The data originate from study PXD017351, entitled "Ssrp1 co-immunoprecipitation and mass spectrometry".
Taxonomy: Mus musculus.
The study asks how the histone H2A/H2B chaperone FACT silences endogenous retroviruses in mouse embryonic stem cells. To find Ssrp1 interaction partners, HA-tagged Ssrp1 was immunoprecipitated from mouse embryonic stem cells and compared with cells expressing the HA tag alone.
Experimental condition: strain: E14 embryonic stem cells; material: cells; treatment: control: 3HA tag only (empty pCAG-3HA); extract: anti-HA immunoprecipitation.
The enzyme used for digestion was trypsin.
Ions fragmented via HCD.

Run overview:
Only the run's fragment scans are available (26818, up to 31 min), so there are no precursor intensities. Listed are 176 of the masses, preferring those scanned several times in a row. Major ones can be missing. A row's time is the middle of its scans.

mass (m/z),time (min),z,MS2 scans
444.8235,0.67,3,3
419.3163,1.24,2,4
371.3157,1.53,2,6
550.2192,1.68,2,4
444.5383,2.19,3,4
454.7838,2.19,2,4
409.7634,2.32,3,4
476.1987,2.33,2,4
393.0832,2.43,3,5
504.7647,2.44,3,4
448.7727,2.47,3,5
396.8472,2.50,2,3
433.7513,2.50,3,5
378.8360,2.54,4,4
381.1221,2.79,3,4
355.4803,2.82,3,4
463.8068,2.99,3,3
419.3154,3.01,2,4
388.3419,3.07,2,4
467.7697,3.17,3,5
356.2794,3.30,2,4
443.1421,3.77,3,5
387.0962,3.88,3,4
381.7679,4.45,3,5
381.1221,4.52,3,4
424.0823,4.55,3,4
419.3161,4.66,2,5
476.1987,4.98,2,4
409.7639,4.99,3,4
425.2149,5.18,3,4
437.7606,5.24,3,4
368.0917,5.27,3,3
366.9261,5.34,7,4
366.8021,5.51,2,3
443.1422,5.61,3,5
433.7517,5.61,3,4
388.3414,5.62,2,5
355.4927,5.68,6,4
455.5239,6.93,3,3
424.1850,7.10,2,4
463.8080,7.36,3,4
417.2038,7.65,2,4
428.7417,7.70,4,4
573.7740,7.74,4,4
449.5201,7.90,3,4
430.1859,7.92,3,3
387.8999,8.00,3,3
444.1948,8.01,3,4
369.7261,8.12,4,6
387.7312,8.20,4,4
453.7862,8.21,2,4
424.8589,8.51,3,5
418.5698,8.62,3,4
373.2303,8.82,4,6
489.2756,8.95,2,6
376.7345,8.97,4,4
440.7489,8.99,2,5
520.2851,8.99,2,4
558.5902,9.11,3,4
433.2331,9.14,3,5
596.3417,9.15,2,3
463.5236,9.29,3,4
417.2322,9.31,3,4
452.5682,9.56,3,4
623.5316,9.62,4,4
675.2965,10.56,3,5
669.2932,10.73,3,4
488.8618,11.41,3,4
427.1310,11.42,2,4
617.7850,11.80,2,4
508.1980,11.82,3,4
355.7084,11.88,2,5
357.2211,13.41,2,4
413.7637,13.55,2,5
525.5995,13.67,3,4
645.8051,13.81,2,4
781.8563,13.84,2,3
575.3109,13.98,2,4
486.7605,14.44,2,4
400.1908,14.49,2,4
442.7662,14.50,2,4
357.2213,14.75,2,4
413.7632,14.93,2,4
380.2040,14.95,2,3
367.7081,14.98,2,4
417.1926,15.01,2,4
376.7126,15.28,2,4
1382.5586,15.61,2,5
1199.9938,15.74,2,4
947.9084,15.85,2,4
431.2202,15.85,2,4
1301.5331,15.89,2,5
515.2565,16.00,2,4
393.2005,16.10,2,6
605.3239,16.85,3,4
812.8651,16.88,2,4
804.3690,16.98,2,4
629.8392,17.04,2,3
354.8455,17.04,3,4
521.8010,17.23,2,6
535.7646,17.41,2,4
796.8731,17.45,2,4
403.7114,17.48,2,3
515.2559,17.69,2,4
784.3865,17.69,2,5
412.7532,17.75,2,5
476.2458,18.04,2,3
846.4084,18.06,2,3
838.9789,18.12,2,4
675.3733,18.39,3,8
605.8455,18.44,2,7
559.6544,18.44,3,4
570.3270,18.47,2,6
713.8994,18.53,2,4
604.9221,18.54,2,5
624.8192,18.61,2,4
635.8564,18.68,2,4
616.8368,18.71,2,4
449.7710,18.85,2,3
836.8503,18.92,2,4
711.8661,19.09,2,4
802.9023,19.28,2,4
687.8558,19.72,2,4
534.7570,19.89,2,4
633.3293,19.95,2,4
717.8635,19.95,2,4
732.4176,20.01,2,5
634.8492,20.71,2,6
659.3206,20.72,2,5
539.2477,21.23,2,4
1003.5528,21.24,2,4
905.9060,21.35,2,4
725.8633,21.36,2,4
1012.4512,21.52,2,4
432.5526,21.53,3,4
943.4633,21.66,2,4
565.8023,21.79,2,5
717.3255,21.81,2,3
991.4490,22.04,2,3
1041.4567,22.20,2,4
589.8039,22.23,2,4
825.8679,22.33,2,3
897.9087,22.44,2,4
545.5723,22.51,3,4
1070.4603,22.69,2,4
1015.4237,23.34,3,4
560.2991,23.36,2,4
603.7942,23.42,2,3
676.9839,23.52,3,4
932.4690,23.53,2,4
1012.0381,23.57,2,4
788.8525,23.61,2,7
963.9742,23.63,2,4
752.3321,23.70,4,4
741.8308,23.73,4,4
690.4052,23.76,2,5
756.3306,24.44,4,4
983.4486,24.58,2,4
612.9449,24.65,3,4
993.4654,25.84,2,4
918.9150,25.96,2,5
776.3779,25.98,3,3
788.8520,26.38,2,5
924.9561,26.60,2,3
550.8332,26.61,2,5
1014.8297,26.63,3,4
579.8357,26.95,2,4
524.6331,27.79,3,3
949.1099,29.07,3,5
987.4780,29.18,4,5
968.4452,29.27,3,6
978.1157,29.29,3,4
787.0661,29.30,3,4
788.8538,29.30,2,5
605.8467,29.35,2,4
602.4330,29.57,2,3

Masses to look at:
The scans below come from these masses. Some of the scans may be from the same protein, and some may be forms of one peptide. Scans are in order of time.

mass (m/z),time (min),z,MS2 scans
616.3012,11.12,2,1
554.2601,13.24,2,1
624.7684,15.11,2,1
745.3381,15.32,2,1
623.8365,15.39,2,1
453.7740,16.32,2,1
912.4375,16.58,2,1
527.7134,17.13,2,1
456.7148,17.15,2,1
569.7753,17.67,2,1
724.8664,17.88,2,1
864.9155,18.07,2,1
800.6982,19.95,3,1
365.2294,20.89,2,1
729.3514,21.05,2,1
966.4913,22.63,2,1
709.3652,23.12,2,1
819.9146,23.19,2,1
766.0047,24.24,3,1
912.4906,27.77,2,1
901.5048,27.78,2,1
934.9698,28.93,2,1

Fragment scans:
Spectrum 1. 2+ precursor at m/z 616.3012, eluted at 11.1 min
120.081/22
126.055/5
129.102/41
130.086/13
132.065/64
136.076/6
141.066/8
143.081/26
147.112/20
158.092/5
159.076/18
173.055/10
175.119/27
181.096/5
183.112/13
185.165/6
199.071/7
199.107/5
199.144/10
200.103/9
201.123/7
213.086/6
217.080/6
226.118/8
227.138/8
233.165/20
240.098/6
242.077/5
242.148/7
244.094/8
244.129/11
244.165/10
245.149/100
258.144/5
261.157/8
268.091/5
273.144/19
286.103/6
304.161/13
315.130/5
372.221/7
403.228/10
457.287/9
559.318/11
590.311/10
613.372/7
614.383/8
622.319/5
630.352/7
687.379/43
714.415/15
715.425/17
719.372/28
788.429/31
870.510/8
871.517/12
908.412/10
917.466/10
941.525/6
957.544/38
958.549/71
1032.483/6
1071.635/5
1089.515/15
Possible peptides:
1. AAGDETGAK[Formyl]VER (0.90)
Peaks accounted for:
* 175.119 = y1
* 304.161 = y2
* 403.228 = y3
* 559.318 = y4
* 630.352 = y5
* 687.379 = y6
* 788.429 = y7
* 917.466 = y8
* 1089.515 = y10
* 143.081 = b2
* 200.103 = b3
* 315.130 = b4
* 158.092 = y1-NH3
* 244.094 = int(AGD)

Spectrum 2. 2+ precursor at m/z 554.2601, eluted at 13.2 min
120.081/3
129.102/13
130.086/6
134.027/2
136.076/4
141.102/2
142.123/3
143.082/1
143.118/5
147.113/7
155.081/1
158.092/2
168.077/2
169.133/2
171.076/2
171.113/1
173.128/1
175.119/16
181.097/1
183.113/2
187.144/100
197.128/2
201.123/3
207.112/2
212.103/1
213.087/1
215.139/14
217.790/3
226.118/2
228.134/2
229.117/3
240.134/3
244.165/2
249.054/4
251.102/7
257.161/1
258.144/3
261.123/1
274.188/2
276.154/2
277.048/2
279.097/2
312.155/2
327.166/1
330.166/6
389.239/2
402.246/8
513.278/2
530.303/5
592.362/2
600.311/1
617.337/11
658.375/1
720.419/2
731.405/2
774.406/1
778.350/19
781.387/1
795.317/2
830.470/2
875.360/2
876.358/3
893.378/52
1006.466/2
Possible peptides:
1. TLDC[+58.0055]SQGAVR (0.90)
Peaks accounted for:
* 175.119 = y1
* 274.188 = y2
* 402.246 = y4
* 530.303 = y5
* 617.337 = y6
* 778.350 = y7
* 893.378 = y8
* 1006.466 = y9
* 215.139 = b2
* 330.166 = b3
* 158.092 = y1-NH3
* 257.161 = y2-NH3
* 513.278 = y5-NH3
* 600.311 = y6-NH3
* 875.360 = y8-H2O
* 876.358 = y8-NH3
* 197.128 = b2-H2O
* 312.155 = b3-H2O
* 187.144 = a2
* 143.118 = int(AV-CO)
* 171.113 = int(AV)
* 201.123 = int(LD-CO)
* 228.134 = int(GAV)
* 229.117 = int(LD)
* 249.054 = int(C[+58.0055]S)
* 277.048 = int(DC[+58.0055])

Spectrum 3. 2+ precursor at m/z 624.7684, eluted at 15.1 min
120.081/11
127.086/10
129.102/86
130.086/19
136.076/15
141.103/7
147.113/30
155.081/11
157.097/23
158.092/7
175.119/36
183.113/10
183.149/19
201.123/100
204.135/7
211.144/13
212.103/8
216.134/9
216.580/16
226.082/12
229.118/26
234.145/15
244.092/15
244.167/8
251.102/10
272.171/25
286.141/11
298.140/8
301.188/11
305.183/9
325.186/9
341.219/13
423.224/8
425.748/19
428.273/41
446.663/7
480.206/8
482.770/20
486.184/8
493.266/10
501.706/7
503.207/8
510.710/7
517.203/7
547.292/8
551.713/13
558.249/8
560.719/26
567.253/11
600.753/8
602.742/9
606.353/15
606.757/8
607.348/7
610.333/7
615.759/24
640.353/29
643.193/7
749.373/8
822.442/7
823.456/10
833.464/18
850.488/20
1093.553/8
Possible peptides:
1. DLSSSDLSTASK and a calcium ion in place of two protons (+37.947 Da), position not fixed by the fragments (0.90)
Peaks accounted for:
* 147.113 = y1
* 234.145 = y2
* 305.183 = y3
* 493.266 = y5
* 606.353 = y6
* 510.710 = y10^2+
* 567.253 = y11^2+
* 229.118 = b2
* 643.193 = b6
* 129.102 = y1-H2O
* 130.086 = y1-NH3
* 216.134 = y2-H2O
* 501.706 = y10-H2O^2+
* 558.249 = y11-H2O^2+
* 298.140 = b3-H2O
* 201.123 = a2
* 615.759 = p-H2O^2+

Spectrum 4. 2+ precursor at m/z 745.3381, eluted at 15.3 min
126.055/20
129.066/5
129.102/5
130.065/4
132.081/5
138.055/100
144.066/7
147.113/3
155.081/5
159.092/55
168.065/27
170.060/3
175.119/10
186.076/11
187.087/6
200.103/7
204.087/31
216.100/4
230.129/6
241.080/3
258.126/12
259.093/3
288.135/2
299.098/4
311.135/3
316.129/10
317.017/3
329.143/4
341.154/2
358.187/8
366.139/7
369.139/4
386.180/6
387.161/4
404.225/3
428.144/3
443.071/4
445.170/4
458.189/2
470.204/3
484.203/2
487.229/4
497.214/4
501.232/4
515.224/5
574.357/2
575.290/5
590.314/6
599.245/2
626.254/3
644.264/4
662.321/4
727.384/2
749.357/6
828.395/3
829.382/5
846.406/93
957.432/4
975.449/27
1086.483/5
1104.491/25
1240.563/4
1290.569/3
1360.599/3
Possible peptides:
1. GAAWEEPSSGNGTAR (0.99)
Peaks accounted for:
* 175.119 = y1
* 404.225 = y4
* 575.290 = y6
* 662.321 = y7
* 749.357 = y8
* 846.406 = y9
* 975.449 = y10
* 1104.491 = y11
* 1290.569 = y12
* 129.066 = b2
* 200.103 = b3
* 386.180 = b4
* 515.224 = b5
* 644.264 = b6
* 828.395 = y9-H2O
* 829.382 = y9-NH3
* 957.432 = y10-H2O
* 1086.483 = y11-H2O
* 497.214 = b5-H2O
* 626.254 = b6-H2O
* 358.187 = a4
* 487.229 = a5
* 230.129 = int(AW-CO)
* 241.080 = int(EE-H2O)
* 258.126 = int(AW)
* 259.093 = int(EE)
* 288.135 = int(WE-CO)
* 316.129 = int(WE)
* 329.143 = int(PSSG)
* 445.170 = int(WEE)
* 159.092 = Imm-W

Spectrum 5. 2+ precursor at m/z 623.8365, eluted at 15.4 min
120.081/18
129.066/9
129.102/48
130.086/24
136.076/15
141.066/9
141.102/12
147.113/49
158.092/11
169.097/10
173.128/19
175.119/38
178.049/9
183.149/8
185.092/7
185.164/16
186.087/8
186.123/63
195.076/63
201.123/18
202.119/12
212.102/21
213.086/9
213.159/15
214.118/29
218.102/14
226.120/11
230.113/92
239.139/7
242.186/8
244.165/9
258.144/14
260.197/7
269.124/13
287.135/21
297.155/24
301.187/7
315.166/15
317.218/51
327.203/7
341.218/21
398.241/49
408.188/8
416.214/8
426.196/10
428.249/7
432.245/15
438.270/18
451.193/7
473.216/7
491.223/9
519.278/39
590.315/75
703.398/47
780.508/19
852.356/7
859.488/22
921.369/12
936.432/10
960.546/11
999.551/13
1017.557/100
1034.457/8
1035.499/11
Possible peptides:
1. TQGTK[Formyl]IASDGLK (0.90)
Peaks accounted for:
* 147.113 = y1
* 260.197 = y2
* 317.218 = y3
* 432.245 = y4
* 519.278 = y5
* 590.315 = y6
* 703.398 = y7
* 859.488 = y8
* 1017.557 = y10
* 230.113 = b2
* 287.135 = b3
* 129.102 = y1-H2O
* 130.086 = y1-NH3
* 242.186 = y2-H2O
* 999.551 = y10-H2O
* 212.102 = b2-H2O
* 213.086 = b2-NH3
* 269.124 = b3-H2O
* 202.119 = a2
* 158.092 = int(QG-CO)
* 186.087 = int(QG)
* 258.144 = int(TK[Formyl])
* 297.155 = int(GTK[Formyl]-H2O)
* 315.166 = int(GTK[Formyl])
* 341.218 = int(K[Formyl]IA)
* 428.249 = int(GTK[Formyl]I)

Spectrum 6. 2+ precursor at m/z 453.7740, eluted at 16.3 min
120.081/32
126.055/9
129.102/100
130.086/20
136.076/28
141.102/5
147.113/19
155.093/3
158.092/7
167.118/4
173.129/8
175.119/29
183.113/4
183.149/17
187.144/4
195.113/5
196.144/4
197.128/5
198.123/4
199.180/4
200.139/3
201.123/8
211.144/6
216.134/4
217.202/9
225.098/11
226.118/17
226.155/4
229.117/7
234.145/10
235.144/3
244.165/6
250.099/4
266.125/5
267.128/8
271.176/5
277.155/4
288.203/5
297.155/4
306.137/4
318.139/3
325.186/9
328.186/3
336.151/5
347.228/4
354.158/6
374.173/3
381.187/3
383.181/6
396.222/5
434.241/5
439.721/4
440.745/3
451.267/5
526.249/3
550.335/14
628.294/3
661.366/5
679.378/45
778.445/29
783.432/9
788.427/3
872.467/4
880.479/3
Possible peptides:
1. KVEVYLR (0.99)
Peaks accounted for:
* 175.119 = y1
* 288.203 = y2
* 451.267 = y3
* 550.335 = y4
* 679.378 = y5
* 778.445 = y6
* 158.092 = y1-NH3
* 271.176 = y2-NH3
* 434.241 = y3-NH3
* 661.366 = y5-H2O
* 211.144 = b2-NH3
* 328.186 = int(VEV)
* 136.076 = Imm-Y

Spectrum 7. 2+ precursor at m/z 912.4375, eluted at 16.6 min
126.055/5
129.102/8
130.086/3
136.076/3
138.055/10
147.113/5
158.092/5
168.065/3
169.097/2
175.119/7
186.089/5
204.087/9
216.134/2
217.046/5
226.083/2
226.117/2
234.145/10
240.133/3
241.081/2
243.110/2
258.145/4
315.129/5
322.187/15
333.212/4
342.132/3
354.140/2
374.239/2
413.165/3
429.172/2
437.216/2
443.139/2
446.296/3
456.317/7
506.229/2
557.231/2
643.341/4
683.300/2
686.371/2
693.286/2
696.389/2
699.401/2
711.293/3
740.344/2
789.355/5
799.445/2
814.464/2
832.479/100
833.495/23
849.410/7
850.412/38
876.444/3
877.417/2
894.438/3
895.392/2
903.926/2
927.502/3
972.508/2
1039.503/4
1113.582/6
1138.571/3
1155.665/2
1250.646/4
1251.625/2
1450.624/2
Possible peptides:
1. EEDSLHWQRPGDVQK (0.90)
Peaks accounted for:
* 147.113 = y1
* 374.239 = y3
* 643.341 = y6
* 799.445 = y7
* 927.502 = y8
* 1113.582 = y9
* 1250.646 = y10
* 711.293 = b6
* 1450.624 = b12
* 129.102 = y1-H2O
* 130.086 = y1-NH3
* 258.145 = y2-NH3
* 241.081 = b2-H2O
* 443.139 = b4-H2O
* 693.286 = b6-H2O
* 683.300 = a6
* 903.926 = p-NH3^2+

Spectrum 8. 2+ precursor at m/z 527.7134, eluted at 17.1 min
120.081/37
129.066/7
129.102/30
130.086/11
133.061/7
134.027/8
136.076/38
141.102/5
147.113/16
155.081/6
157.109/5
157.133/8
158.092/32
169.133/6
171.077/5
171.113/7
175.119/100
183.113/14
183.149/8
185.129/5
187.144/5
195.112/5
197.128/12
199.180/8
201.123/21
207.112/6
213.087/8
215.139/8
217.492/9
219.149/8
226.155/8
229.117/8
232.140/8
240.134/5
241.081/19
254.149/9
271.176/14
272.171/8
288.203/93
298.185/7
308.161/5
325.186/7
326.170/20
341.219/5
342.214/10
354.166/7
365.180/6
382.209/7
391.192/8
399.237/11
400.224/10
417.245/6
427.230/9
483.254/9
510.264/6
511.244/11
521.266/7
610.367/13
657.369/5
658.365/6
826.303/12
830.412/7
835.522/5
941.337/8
Possible peptides:
1. LDC[+58.0055]C[+58.0055]LSER (0.90)
Peaks accounted for:
* 175.119 = y1
* 391.192 = y3
* 826.303 = y6
* 941.337 = y7
* 229.117 = b2
* 157.109 = y1-H2O
* 158.092 = y1-NH3
* 201.123 = a2

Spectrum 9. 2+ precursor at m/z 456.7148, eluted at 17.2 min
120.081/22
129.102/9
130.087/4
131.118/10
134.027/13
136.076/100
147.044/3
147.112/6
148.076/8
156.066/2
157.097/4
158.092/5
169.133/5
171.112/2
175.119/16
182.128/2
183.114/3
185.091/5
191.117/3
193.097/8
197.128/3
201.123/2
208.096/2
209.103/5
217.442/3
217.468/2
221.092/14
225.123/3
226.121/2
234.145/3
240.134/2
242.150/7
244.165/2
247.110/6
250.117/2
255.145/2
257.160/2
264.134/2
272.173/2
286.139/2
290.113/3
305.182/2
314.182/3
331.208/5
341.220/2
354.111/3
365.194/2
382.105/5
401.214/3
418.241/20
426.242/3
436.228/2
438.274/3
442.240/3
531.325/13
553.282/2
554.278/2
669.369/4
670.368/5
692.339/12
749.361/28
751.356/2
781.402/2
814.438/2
Possible peptides:
1. YGC[+58.0055]LSGVR (0.90)
Peaks accounted for:
* 175.119 = y1
* 331.208 = y3
* 418.241 = y4
* 531.325 = y5
* 692.339 = y6
* 749.361 = y7
* 221.092 = b2
* 382.105 = b3
* 158.092 = y1-NH3
* 257.160 = y2-NH3
* 314.182 = y3-NH3
* 401.214 = y4-NH3
* 193.097 = a2
* 354.111 = a3
* 129.102 = int(GV-CO)
* 157.097 = int(GV)
* 183.114 = int(LS-H2O)
* 201.123 = int(LS)
* 136.076 = Imm-Y

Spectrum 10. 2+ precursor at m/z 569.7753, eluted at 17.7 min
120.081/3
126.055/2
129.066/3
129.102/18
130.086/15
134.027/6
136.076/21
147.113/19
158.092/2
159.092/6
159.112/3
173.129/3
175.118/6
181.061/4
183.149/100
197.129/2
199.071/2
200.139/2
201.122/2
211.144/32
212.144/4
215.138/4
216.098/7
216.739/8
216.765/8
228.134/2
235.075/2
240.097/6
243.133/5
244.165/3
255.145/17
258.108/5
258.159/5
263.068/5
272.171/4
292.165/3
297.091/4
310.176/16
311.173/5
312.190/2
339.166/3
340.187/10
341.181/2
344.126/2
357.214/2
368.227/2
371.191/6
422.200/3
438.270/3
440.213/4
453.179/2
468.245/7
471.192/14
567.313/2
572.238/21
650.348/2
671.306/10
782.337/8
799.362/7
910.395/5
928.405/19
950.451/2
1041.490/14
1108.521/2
Possible peptides:
1. PLEQVTC[+58.0055]YK (0.90)
Peaks accounted for:
* 147.113 = y1
* 310.176 = y2
* 471.192 = y3
* 572.238 = y4
* 671.306 = y5
* 799.362 = y6
* 928.405 = y7
* 1041.490 = y8
* 211.144 = b2
* 340.187 = b3
* 468.245 = b4
* 567.313 = b5
* 129.102 = y1-H2O
* 130.086 = y1-NH3
* 292.165 = y2-H2O
* 453.179 = y3-H2O
* 782.337 = y6-NH3
* 910.395 = y7-H2O
* 650.348 = b6-H2O
* 183.149 = a2
* 312.190 = a3
* 173.129 = int(VT-CO)
* 200.139 = int(QV-CO)
* 201.122 = int(VT)
* 215.138 = int(LE-CO)
* 228.134 = int(QV)
* 235.075 = int(TC[+58.0055]-CO)
* 240.097 = int(EQ-H2O)
* 243.133 = int(LE)
* 258.108 = int(EQ)
* 263.068 = int(TC[+58.0055])
* 371.191 = int(LEQ)
* 136.076 = Imm-Y

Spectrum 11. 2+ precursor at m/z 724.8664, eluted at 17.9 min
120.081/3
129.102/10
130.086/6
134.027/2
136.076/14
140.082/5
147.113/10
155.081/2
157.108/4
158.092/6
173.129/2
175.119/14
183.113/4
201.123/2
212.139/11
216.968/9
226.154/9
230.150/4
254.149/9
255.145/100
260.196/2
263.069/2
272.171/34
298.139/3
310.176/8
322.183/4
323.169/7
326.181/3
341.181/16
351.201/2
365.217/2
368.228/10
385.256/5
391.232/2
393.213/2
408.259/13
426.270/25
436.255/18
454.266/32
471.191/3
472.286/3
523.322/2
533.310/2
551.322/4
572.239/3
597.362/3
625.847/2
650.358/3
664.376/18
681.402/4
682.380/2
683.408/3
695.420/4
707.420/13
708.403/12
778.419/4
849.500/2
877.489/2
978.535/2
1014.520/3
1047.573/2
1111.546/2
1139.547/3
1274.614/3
Relative to scan 10, this peptide measures about 310.18 Da heavier. Recurring here: scan 10's y1, y2, y3 and y4. Shifted by that mass: that scan's b3 to 650.358 (b6 here), b4 to 778.419 (b7 here), b5 to 877.489 (b8 here).
Possible peptides:
1. GPRPLEQVTC[+58.0055]YK (0.90)
Peaks accounted for:
* 147.113 = y1
* 310.176 = y2
* 471.191 = y3
* 572.239 = y4
* 155.081 = b2
* 650.358 = b6
* 778.419 = b7
* 877.489 = b8
* 978.535 = b9
* 1139.547 = b10
* 129.102 = y1-H2O
* 130.086 = y1-NH3
* 136.076 = Imm-Y

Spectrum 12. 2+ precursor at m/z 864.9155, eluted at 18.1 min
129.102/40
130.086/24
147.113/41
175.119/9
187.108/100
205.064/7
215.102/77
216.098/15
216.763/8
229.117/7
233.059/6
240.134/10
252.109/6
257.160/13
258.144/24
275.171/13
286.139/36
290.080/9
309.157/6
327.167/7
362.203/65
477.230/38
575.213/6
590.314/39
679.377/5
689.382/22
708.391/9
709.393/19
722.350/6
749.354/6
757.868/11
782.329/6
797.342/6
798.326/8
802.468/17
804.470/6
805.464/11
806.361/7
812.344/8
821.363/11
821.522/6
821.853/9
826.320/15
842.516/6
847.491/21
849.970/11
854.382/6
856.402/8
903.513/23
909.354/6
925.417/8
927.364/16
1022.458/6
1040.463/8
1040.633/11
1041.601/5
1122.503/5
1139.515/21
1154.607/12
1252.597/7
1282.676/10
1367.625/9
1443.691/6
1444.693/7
Possible peptides:
1. DVAC[+58.0055]GANHTLVLDSQK (0.90)
Peaks accounted for:
* 147.113 = y1
* 275.171 = y2
* 362.203 = y3
* 477.230 = y4
* 590.314 = y5
* 689.382 = y6
* 802.468 = y7
* 903.513 = y8
* 1154.607 = y10
* 1282.676 = y12
* 1443.691 = y13
* 722.350 = y13^2+
* 757.868 = y14^2+
* 215.102 = b2
* 286.139 = b3
* 575.213 = b6
* 826.320 = b8
* 927.364 = b9
* 1139.515 = b11
* 1252.597 = b12
* 1367.625 = b13
* 129.102 = y1-H2O
* 130.086 = y1-NH3
* 257.160 = y2-H2O
* 749.354 = y14-NH3^2+
* 909.354 = b9-H2O
* 187.108 = a2
* 258.144 = a3
* 856.402 = p-NH3^2+
* 205.064 = int(AC[+58.0055]-CO)
* 216.098 = int(SQ)
* 229.117 = int(LD)
* 233.059 = int(AC[+58.0055])
* 252.109 = int(NH)
* 290.080 = int(AC[+58.0055]G)
* 1444.693 = y13 M+1

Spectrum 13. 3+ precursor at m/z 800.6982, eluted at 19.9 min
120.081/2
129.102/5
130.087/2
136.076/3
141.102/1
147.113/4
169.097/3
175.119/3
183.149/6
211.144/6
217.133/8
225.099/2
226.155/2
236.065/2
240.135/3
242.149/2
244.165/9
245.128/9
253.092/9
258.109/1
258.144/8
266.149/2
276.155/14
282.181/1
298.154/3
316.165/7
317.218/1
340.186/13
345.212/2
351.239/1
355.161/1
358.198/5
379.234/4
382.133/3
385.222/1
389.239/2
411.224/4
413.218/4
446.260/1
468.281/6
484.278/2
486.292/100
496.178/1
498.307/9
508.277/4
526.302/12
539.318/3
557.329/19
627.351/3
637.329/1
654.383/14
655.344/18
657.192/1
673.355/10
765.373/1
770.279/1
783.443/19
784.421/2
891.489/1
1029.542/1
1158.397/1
Possible peptides:
1. DHENC[+58.0055]ISGEDITHNGIVYTPK (0.90)
Peaks accounted for:
* 147.113 = y1
* 244.165 = y2
* 345.212 = y3
* 508.277 = y4
* 891.489 = y8
* 253.092 = b2
* 382.133 = b3
* 496.178 = b4
* 657.192 = b5
* 770.279 = b6
* 1158.397 = b10
* 129.102 = y1-H2O
* 130.087 = y1-NH3
* 226.155 = y2-H2O
* 225.099 = a2
* 136.076 = Imm-Y

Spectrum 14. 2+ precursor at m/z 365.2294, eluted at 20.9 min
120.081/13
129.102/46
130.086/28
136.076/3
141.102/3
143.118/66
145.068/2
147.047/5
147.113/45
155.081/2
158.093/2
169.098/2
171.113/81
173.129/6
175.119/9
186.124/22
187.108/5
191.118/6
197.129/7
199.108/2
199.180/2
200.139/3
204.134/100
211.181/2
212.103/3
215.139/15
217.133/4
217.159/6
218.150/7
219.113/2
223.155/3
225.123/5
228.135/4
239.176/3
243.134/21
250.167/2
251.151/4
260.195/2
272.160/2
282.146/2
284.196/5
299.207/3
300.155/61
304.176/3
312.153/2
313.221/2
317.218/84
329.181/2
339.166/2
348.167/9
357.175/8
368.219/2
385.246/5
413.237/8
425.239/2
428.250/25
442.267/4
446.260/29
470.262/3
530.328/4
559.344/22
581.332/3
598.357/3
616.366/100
Possible peptides:
1. LGLELGK (0.90)
Peaks accounted for:
* 147.113 = y1
* 204.134 = y2
* 317.218 = y3
* 446.260 = y4
* 559.344 = y5
* 616.366 = y6
* 171.113 = b2
* 284.196 = b3
* 413.237 = b4
* 129.102 = y1-H2O
* 130.086 = y1-NH3
* 186.124 = y2-H2O
* 187.108 = y2-NH3
* 299.207 = y3-H2O
* 428.250 = y4-H2O
* 598.357 = y6-H2O
* 143.118 = a2
* 385.246 = a4
* 215.139 = int(LE-CO)
* 225.123 = int(LE-H2O)
* 243.134 = int(LE)
* 282.146 = int(GLE-H2O)
* 300.155 = int(GLE)

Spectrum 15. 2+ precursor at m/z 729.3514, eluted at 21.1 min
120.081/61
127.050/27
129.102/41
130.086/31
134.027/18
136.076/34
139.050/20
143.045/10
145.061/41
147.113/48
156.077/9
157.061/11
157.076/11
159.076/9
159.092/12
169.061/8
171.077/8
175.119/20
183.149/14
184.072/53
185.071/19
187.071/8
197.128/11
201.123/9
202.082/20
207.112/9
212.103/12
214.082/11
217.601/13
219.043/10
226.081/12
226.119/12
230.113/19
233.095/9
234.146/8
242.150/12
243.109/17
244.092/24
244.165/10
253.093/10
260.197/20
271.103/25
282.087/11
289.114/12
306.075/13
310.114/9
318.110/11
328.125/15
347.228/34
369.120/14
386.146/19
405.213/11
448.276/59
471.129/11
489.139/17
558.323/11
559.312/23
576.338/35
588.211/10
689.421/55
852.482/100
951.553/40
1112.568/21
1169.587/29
Possible peptides:
1. GSGSGC[+58.0055]VYLQTSLK (0.90)
Peaks accounted for:
* 147.113 = y1
* 260.197 = y2
* 347.228 = y3
* 448.276 = y4
* 576.338 = y5
* 689.421 = y6
* 852.482 = y7
* 951.553 = y8
* 1112.568 = y9
* 1169.587 = y10
* 145.061 = b2
* 202.082 = b3
* 289.114 = b4
* 129.102 = y1-H2O
* 130.086 = y1-NH3
* 558.323 = y5-H2O
* 559.312 = y5-NH3
* 127.050 = b2-H2O
* 184.072 = b3-H2O
* 271.103 = b4-H2O
* 328.125 = b5-H2O
* 489.139 = b6-H2O
* 588.211 = b7-H2O
* 201.123 = int(SL)
* 212.103 = int(QT-H2O)
* 219.043 = int(GC[+58.0055])
* 230.113 = int(QT)
* 242.150 = int(LQ)
* 306.075 = int(SGC[+58.0055])
* 318.110 = int(GC[+58.0055]V)
* 405.213 = int(YLQ)
* 136.076 = Imm-Y

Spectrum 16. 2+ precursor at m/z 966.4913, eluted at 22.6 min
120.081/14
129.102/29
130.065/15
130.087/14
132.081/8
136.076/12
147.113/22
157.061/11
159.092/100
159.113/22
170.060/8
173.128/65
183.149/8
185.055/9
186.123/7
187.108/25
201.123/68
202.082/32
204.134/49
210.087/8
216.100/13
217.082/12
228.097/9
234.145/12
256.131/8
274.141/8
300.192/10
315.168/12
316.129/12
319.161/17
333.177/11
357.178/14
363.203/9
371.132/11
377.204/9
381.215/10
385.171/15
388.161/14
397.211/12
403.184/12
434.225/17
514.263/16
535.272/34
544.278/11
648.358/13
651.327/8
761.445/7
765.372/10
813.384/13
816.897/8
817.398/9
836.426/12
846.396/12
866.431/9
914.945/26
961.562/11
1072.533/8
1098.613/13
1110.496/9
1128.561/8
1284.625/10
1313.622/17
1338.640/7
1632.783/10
Possible peptides:
1. TVVSGSC[+58.0055]AAHSLLITTEGK (0.90)
Peaks accounted for:
* 147.113 = y1
* 204.134 = y2
* 333.177 = y3
* 434.225 = y4
* 535.272 = y5
* 648.358 = y6
* 761.445 = y7
* 961.562 = y9
* 1098.613 = y10
* 1632.783 = y16
* 816.897 = y16^2+
* 866.431 = y17^2+
* 201.123 = b2
* 300.192 = b3
* 1284.625 = b13
* 129.102 = y1-H2O
* 130.087 = y1-NH3
* 186.123 = y2-H2O
* 187.108 = y2-NH3
* 315.168 = y3-H2O
* 173.128 = a2
* 817.398 = y16^2+ M+1

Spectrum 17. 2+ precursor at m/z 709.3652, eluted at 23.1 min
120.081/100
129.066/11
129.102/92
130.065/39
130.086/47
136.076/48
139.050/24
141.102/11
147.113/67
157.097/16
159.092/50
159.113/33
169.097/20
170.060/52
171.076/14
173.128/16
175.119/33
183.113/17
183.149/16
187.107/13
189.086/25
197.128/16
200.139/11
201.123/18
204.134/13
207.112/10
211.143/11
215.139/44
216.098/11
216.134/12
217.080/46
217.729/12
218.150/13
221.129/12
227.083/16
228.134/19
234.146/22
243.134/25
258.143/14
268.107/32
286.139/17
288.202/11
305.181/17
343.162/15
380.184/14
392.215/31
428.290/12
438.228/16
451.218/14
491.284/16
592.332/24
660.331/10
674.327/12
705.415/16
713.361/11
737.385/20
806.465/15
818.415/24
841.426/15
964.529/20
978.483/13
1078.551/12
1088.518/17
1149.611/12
Possible peptides: none found

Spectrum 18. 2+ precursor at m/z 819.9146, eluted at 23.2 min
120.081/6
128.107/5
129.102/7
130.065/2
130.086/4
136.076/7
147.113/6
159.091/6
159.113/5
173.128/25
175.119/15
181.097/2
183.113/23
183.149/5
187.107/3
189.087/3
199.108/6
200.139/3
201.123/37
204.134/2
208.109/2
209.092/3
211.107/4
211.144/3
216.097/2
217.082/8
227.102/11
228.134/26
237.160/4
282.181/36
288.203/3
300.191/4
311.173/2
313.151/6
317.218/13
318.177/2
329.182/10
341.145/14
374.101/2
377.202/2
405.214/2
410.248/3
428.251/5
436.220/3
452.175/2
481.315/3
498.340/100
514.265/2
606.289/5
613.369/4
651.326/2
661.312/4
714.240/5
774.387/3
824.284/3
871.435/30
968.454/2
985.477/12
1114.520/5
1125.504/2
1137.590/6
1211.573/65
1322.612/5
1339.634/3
Possible peptides:
1. VTVQPENPC[+58.0055]DPLLR (0.90)
Peaks accounted for:
* 175.119 = y1
* 288.203 = y2
* 498.340 = y4
* 613.369 = y5
* 774.387 = y6
* 871.435 = y7
* 436.220 = y7^2+
* 985.477 = y8
* 1114.520 = y9
* 1211.573 = y10
* 606.289 = y10^2+
* 1339.634 = y11
* 201.123 = b2
* 300.191 = b3
* 428.251 = b4
* 481.315 = y4-NH3
* 968.454 = y8-NH3
* 1322.612 = y11-NH3
* 661.312 = y11-H2O^2+
* 183.113 = b2-H2O
* 282.181 = b3-H2O
* 173.128 = a2
* 183.149 = int(PL-CO)
* 199.108 = int(PE-CO)
* 200.139 = int(VQ-CO)
* 209.092 = int(PE-H2O)
* 211.144 = int(PL)
* 227.102 = int(PE)
* 228.134 = int(VQ)
* 311.173 = int(TVQ-H2O)
* 329.182 = int(TVQ)
* 341.145 = int(PEN)
* 374.101 = int(PC[+58.0055]D)
* 714.240 = int(PENPC[+58.0055]D)

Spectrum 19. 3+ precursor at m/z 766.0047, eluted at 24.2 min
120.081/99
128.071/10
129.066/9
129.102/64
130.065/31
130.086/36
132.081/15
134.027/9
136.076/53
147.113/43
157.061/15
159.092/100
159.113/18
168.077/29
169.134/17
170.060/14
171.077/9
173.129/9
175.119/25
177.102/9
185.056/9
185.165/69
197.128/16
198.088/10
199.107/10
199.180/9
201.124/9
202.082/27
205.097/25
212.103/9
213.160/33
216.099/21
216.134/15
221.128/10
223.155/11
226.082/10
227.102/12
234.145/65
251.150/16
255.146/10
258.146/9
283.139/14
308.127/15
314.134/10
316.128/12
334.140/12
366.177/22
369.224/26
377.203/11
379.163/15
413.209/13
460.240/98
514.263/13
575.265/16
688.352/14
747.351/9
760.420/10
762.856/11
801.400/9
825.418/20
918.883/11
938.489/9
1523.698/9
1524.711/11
Possible peptides:
1. FGEC[+58.0055]SNKEC[+58.0055]PFLHIDPESK (0.90)
Peaks accounted for:
* 147.113 = y1
* 234.145 = y2
* 460.240 = y4
* 575.265 = y5
* 688.352 = y6
* 825.418 = y7
* 413.209 = y7^2+
* 938.489 = y8
* 205.097 = b2
* 334.140 = b3
* 918.883 = b15^2+
* 129.102 = y1-H2O
* 130.086 = y1-NH3
* 216.134 = y2-H2O
* 316.128 = b3-H2O
* 177.102 = a2
* 314.134 = int(PES)
* 366.177 = int(HID)
* 120.081 = Imm-F

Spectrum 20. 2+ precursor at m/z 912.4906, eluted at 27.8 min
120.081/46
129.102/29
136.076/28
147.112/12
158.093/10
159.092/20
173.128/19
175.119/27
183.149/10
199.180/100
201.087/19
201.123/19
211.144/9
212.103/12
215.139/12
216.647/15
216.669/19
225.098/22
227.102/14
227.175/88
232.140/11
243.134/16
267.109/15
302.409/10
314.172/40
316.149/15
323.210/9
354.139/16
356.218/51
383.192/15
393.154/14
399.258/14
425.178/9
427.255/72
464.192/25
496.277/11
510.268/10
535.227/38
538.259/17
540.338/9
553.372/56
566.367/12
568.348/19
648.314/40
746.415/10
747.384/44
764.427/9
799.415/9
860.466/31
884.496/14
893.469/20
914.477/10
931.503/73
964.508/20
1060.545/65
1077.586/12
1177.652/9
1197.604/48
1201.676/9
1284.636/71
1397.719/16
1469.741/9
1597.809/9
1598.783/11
Possible peptides:
1. LIEALSHEAIVLAAC[+58.0055]GR (0.90)
Peaks accounted for:
* 175.119 = y1
* 232.140 = y2
* 393.154 = y3
* 464.192 = y4
* 535.227 = y5
* 648.314 = y6
* 747.384 = y7
* 860.466 = y8
* 931.503 = y9
* 1060.545 = y10
* 1197.604 = y11
* 1284.636 = y12
* 1397.719 = y13
* 1597.809 = y15
* 227.175 = b2
* 356.218 = b3
* 427.255 = b4
* 540.338 = b5
* 764.427 = b7
* 893.469 = b8
* 964.508 = b9
* 1077.586 = b10
* 158.093 = y1-NH3
* 914.477 = y9-NH3
* 746.415 = b7-H2O
* 199.180 = a2
* 399.258 = a4
* 173.128 = int(LS-CO)
* 201.087 = int(EA)
* 201.123 = int(LS)
* 215.139 = int(IE-CO)
* 225.098 = int(SH)
* 243.134 = int(IE)
* 267.109 = int(HE)
* 314.172 = int(IEA)
* 354.139 = int(SHE)
* 425.178 = int(SHEA)

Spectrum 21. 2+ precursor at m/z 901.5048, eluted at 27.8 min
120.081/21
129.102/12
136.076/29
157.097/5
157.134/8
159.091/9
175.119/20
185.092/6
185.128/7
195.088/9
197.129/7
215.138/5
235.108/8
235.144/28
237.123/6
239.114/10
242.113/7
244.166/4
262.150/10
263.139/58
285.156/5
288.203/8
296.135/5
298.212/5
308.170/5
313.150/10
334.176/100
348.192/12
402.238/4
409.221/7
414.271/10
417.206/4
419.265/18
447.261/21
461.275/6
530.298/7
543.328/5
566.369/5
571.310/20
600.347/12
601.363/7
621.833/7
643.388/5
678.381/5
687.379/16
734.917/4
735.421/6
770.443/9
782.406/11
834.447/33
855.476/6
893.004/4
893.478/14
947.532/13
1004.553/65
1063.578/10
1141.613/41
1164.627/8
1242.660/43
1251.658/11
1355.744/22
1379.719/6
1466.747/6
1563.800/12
Possible peptides:
1. VYAILTHGIFSGPAISR (0.99)
Peaks accounted for:
* 175.119 = y1
* 262.150 = y2
* 543.328 = y5
* 600.347 = y6
* 687.379 = y7
* 834.447 = y8
* 947.532 = y9
* 1004.553 = y10
* 1141.613 = y11
* 571.310 = y11^2+
* 1242.660 = y12
* 621.833 = y12^2+
* 1355.744 = y13
* 678.381 = y13^2+
* 734.917 = y14^2+
* 770.443 = y15^2+
* 263.139 = b2
* 334.176 = b3
* 447.261 = b4
* 855.476 = b8
* 643.388 = b6-H2O
* 235.144 = a2
* 419.265 = a4
* 157.134 = int(AI-CO)
* 185.128 = int(AI)
* 195.088 = int(HG)
* 197.129 = int(LT-H2O)
* 215.138 = int(LT)
* 235.108 = int(YA)
* 239.114 = int(TH)
* 242.113 = int(SGP)
* 296.135 = int(THG)
* 298.212 = int(AIL)
* 308.170 = int(HGI)
* 313.150 = int(SGPA)
* 348.192 = int(YAI)
* 409.221 = int(LTHG)
* 461.275 = int(YAIL)
* 120.081 = Imm-F
* 136.076 = Imm-Y
* 735.421 = y14^2+ M+1

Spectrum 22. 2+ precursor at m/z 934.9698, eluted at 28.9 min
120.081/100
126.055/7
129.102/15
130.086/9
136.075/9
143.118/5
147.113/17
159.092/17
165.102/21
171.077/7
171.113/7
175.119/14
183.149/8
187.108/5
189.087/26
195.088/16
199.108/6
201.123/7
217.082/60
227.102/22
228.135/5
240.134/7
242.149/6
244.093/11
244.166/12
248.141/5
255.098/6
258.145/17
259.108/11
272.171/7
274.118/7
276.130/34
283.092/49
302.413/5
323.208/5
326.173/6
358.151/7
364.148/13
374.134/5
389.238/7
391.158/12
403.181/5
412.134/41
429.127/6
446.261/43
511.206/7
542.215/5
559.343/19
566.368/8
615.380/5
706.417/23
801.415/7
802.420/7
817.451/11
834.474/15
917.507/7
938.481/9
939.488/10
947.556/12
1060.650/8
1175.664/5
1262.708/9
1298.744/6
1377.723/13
Possible peptides:
1. SEFQDSDLLQFLGLEK (0.99)
Peaks accounted for:
* 147.113 = y1
* 389.238 = y3
* 446.261 = y4
* 559.343 = y5
* 706.417 = y6
* 834.474 = y7
* 947.556 = y8
* 1060.650 = y9
* 1175.664 = y10
* 1262.708 = y11
* 1377.723 = y12
* 217.082 = b2
* 364.148 = b3
* 129.102 = y1-H2O
* 130.086 = y1-NH3
* 258.145 = y2-H2O
* 817.451 = y7-NH3
* 189.087 = a2
* 143.118 = int(LG-CO)
* 171.113 = int(LG)
* 242.149 = int(LQ)
* 244.093 = int(QD)
* 391.158 = int(FQD)
* 120.081 = Imm-F

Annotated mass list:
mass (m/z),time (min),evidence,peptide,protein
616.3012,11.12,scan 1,AAGDETGAK[Formyl]VER,Rps3a
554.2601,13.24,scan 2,TLDC[+58.0055]SQGAVR,Wdr83
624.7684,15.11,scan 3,"DLSSSDLSTASK plus a calcium ion in place of two protons (+37.947 Da), site not determined",Pzp
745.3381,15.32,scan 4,GAAWEEPSSGNGTAR,Rcc2
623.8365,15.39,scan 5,TQGTK[Formyl]IASDGLK,Rps3a
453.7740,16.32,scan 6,KVEVYLR,Dppa2
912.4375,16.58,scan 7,EEDSLHWQRPGDVQK,Pzp
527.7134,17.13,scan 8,LDC[+58.0055]C[+58.0055]LSER,Wdr83
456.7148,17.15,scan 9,YGC[+58.0055]LSGVR,Rcc2
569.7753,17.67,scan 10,PLEQVTC[+58.0055]YK,Cpsf4
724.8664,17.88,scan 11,GPRPLEQVTC[+58.0055]YK,Cpsf4
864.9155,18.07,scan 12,DVAC[+58.0055]GANHTLVLDSQK,Rcc2
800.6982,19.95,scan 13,DHENC[+58.0055]ISGEDITHNGIVYTPK,Pzp
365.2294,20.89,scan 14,LGLELGK,Prps1 (or a close relative)
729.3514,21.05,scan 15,GSGSGC[+58.0055]VYLQTSLK,Pzp
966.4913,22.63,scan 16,TVVSGSC[+58.0055]AAHSLLITTEGK,Rcc2
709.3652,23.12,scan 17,unlabelled,-
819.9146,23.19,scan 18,VTVQPENPC[+58.0055]DPLLR,Gdf3
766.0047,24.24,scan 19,FGEC[+58.0055]SNKEC[+58.0055]PFLHIDPESK,Cpsf4
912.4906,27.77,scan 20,LIEALSHEAIVLAAC[+58.0055]GR,Rcc2
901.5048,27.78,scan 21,VYAILTHGIFSGPAISR,Prps1 (or a close relative)
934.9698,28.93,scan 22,SEFQDSDLLQFLGLEK,Gdf3

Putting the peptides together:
- Scans 1 and 5: 2 peptides of Small ribosomal subunit protein eS1 (Rps3a, P97351). These scans cover residues 52-63 and 241-252 of its 264 residues.
- Scans 2 and 8: 2 peptides of WD repeat domain-containing protein 83 (Wdr83, Q9DAJ4). These scans cover residues 20-29 and 239-246 of its 315 residues.
- Scans 3, 7, 13 and 15: 4 peptides of Pregnancy zone protein (Pzp, Q61838). These scans cover residues 638-658, 1189-1203, 1240-1251 and 1334-1347 of its 1495 residues.
- Scans 4, 9, 12, 16 and 20: 5 peptides of Protein RCC2 (Rcc2, Q8BK67). These scans cover residues 6-20, 140-147, 150-168, 193-209 and 332-347 of its 520 residues.
- Scans 10, 11 and 19: 3 peptides of Cleavage and polyadenylation specificity factor subunit 4 (Cpsf4, E0CXT7). These scans cover residues 102-120 and 236-247 of its 269 residues.
- Scans 14 and 21: 2 peptides of Ribose-phosphate pyrophosphokinase 1 (Prps1, Q9D7G0). These scans cover residues 23-29 and 244-260 of its 318 residues. Each could also come from a close relative.
- Scans 18 and 22: 2 peptides of Growth/differentiation factor 3 (Gdf3, Q3ZB19). These scans cover residues 23-38 and 215-228 of its 366 residues.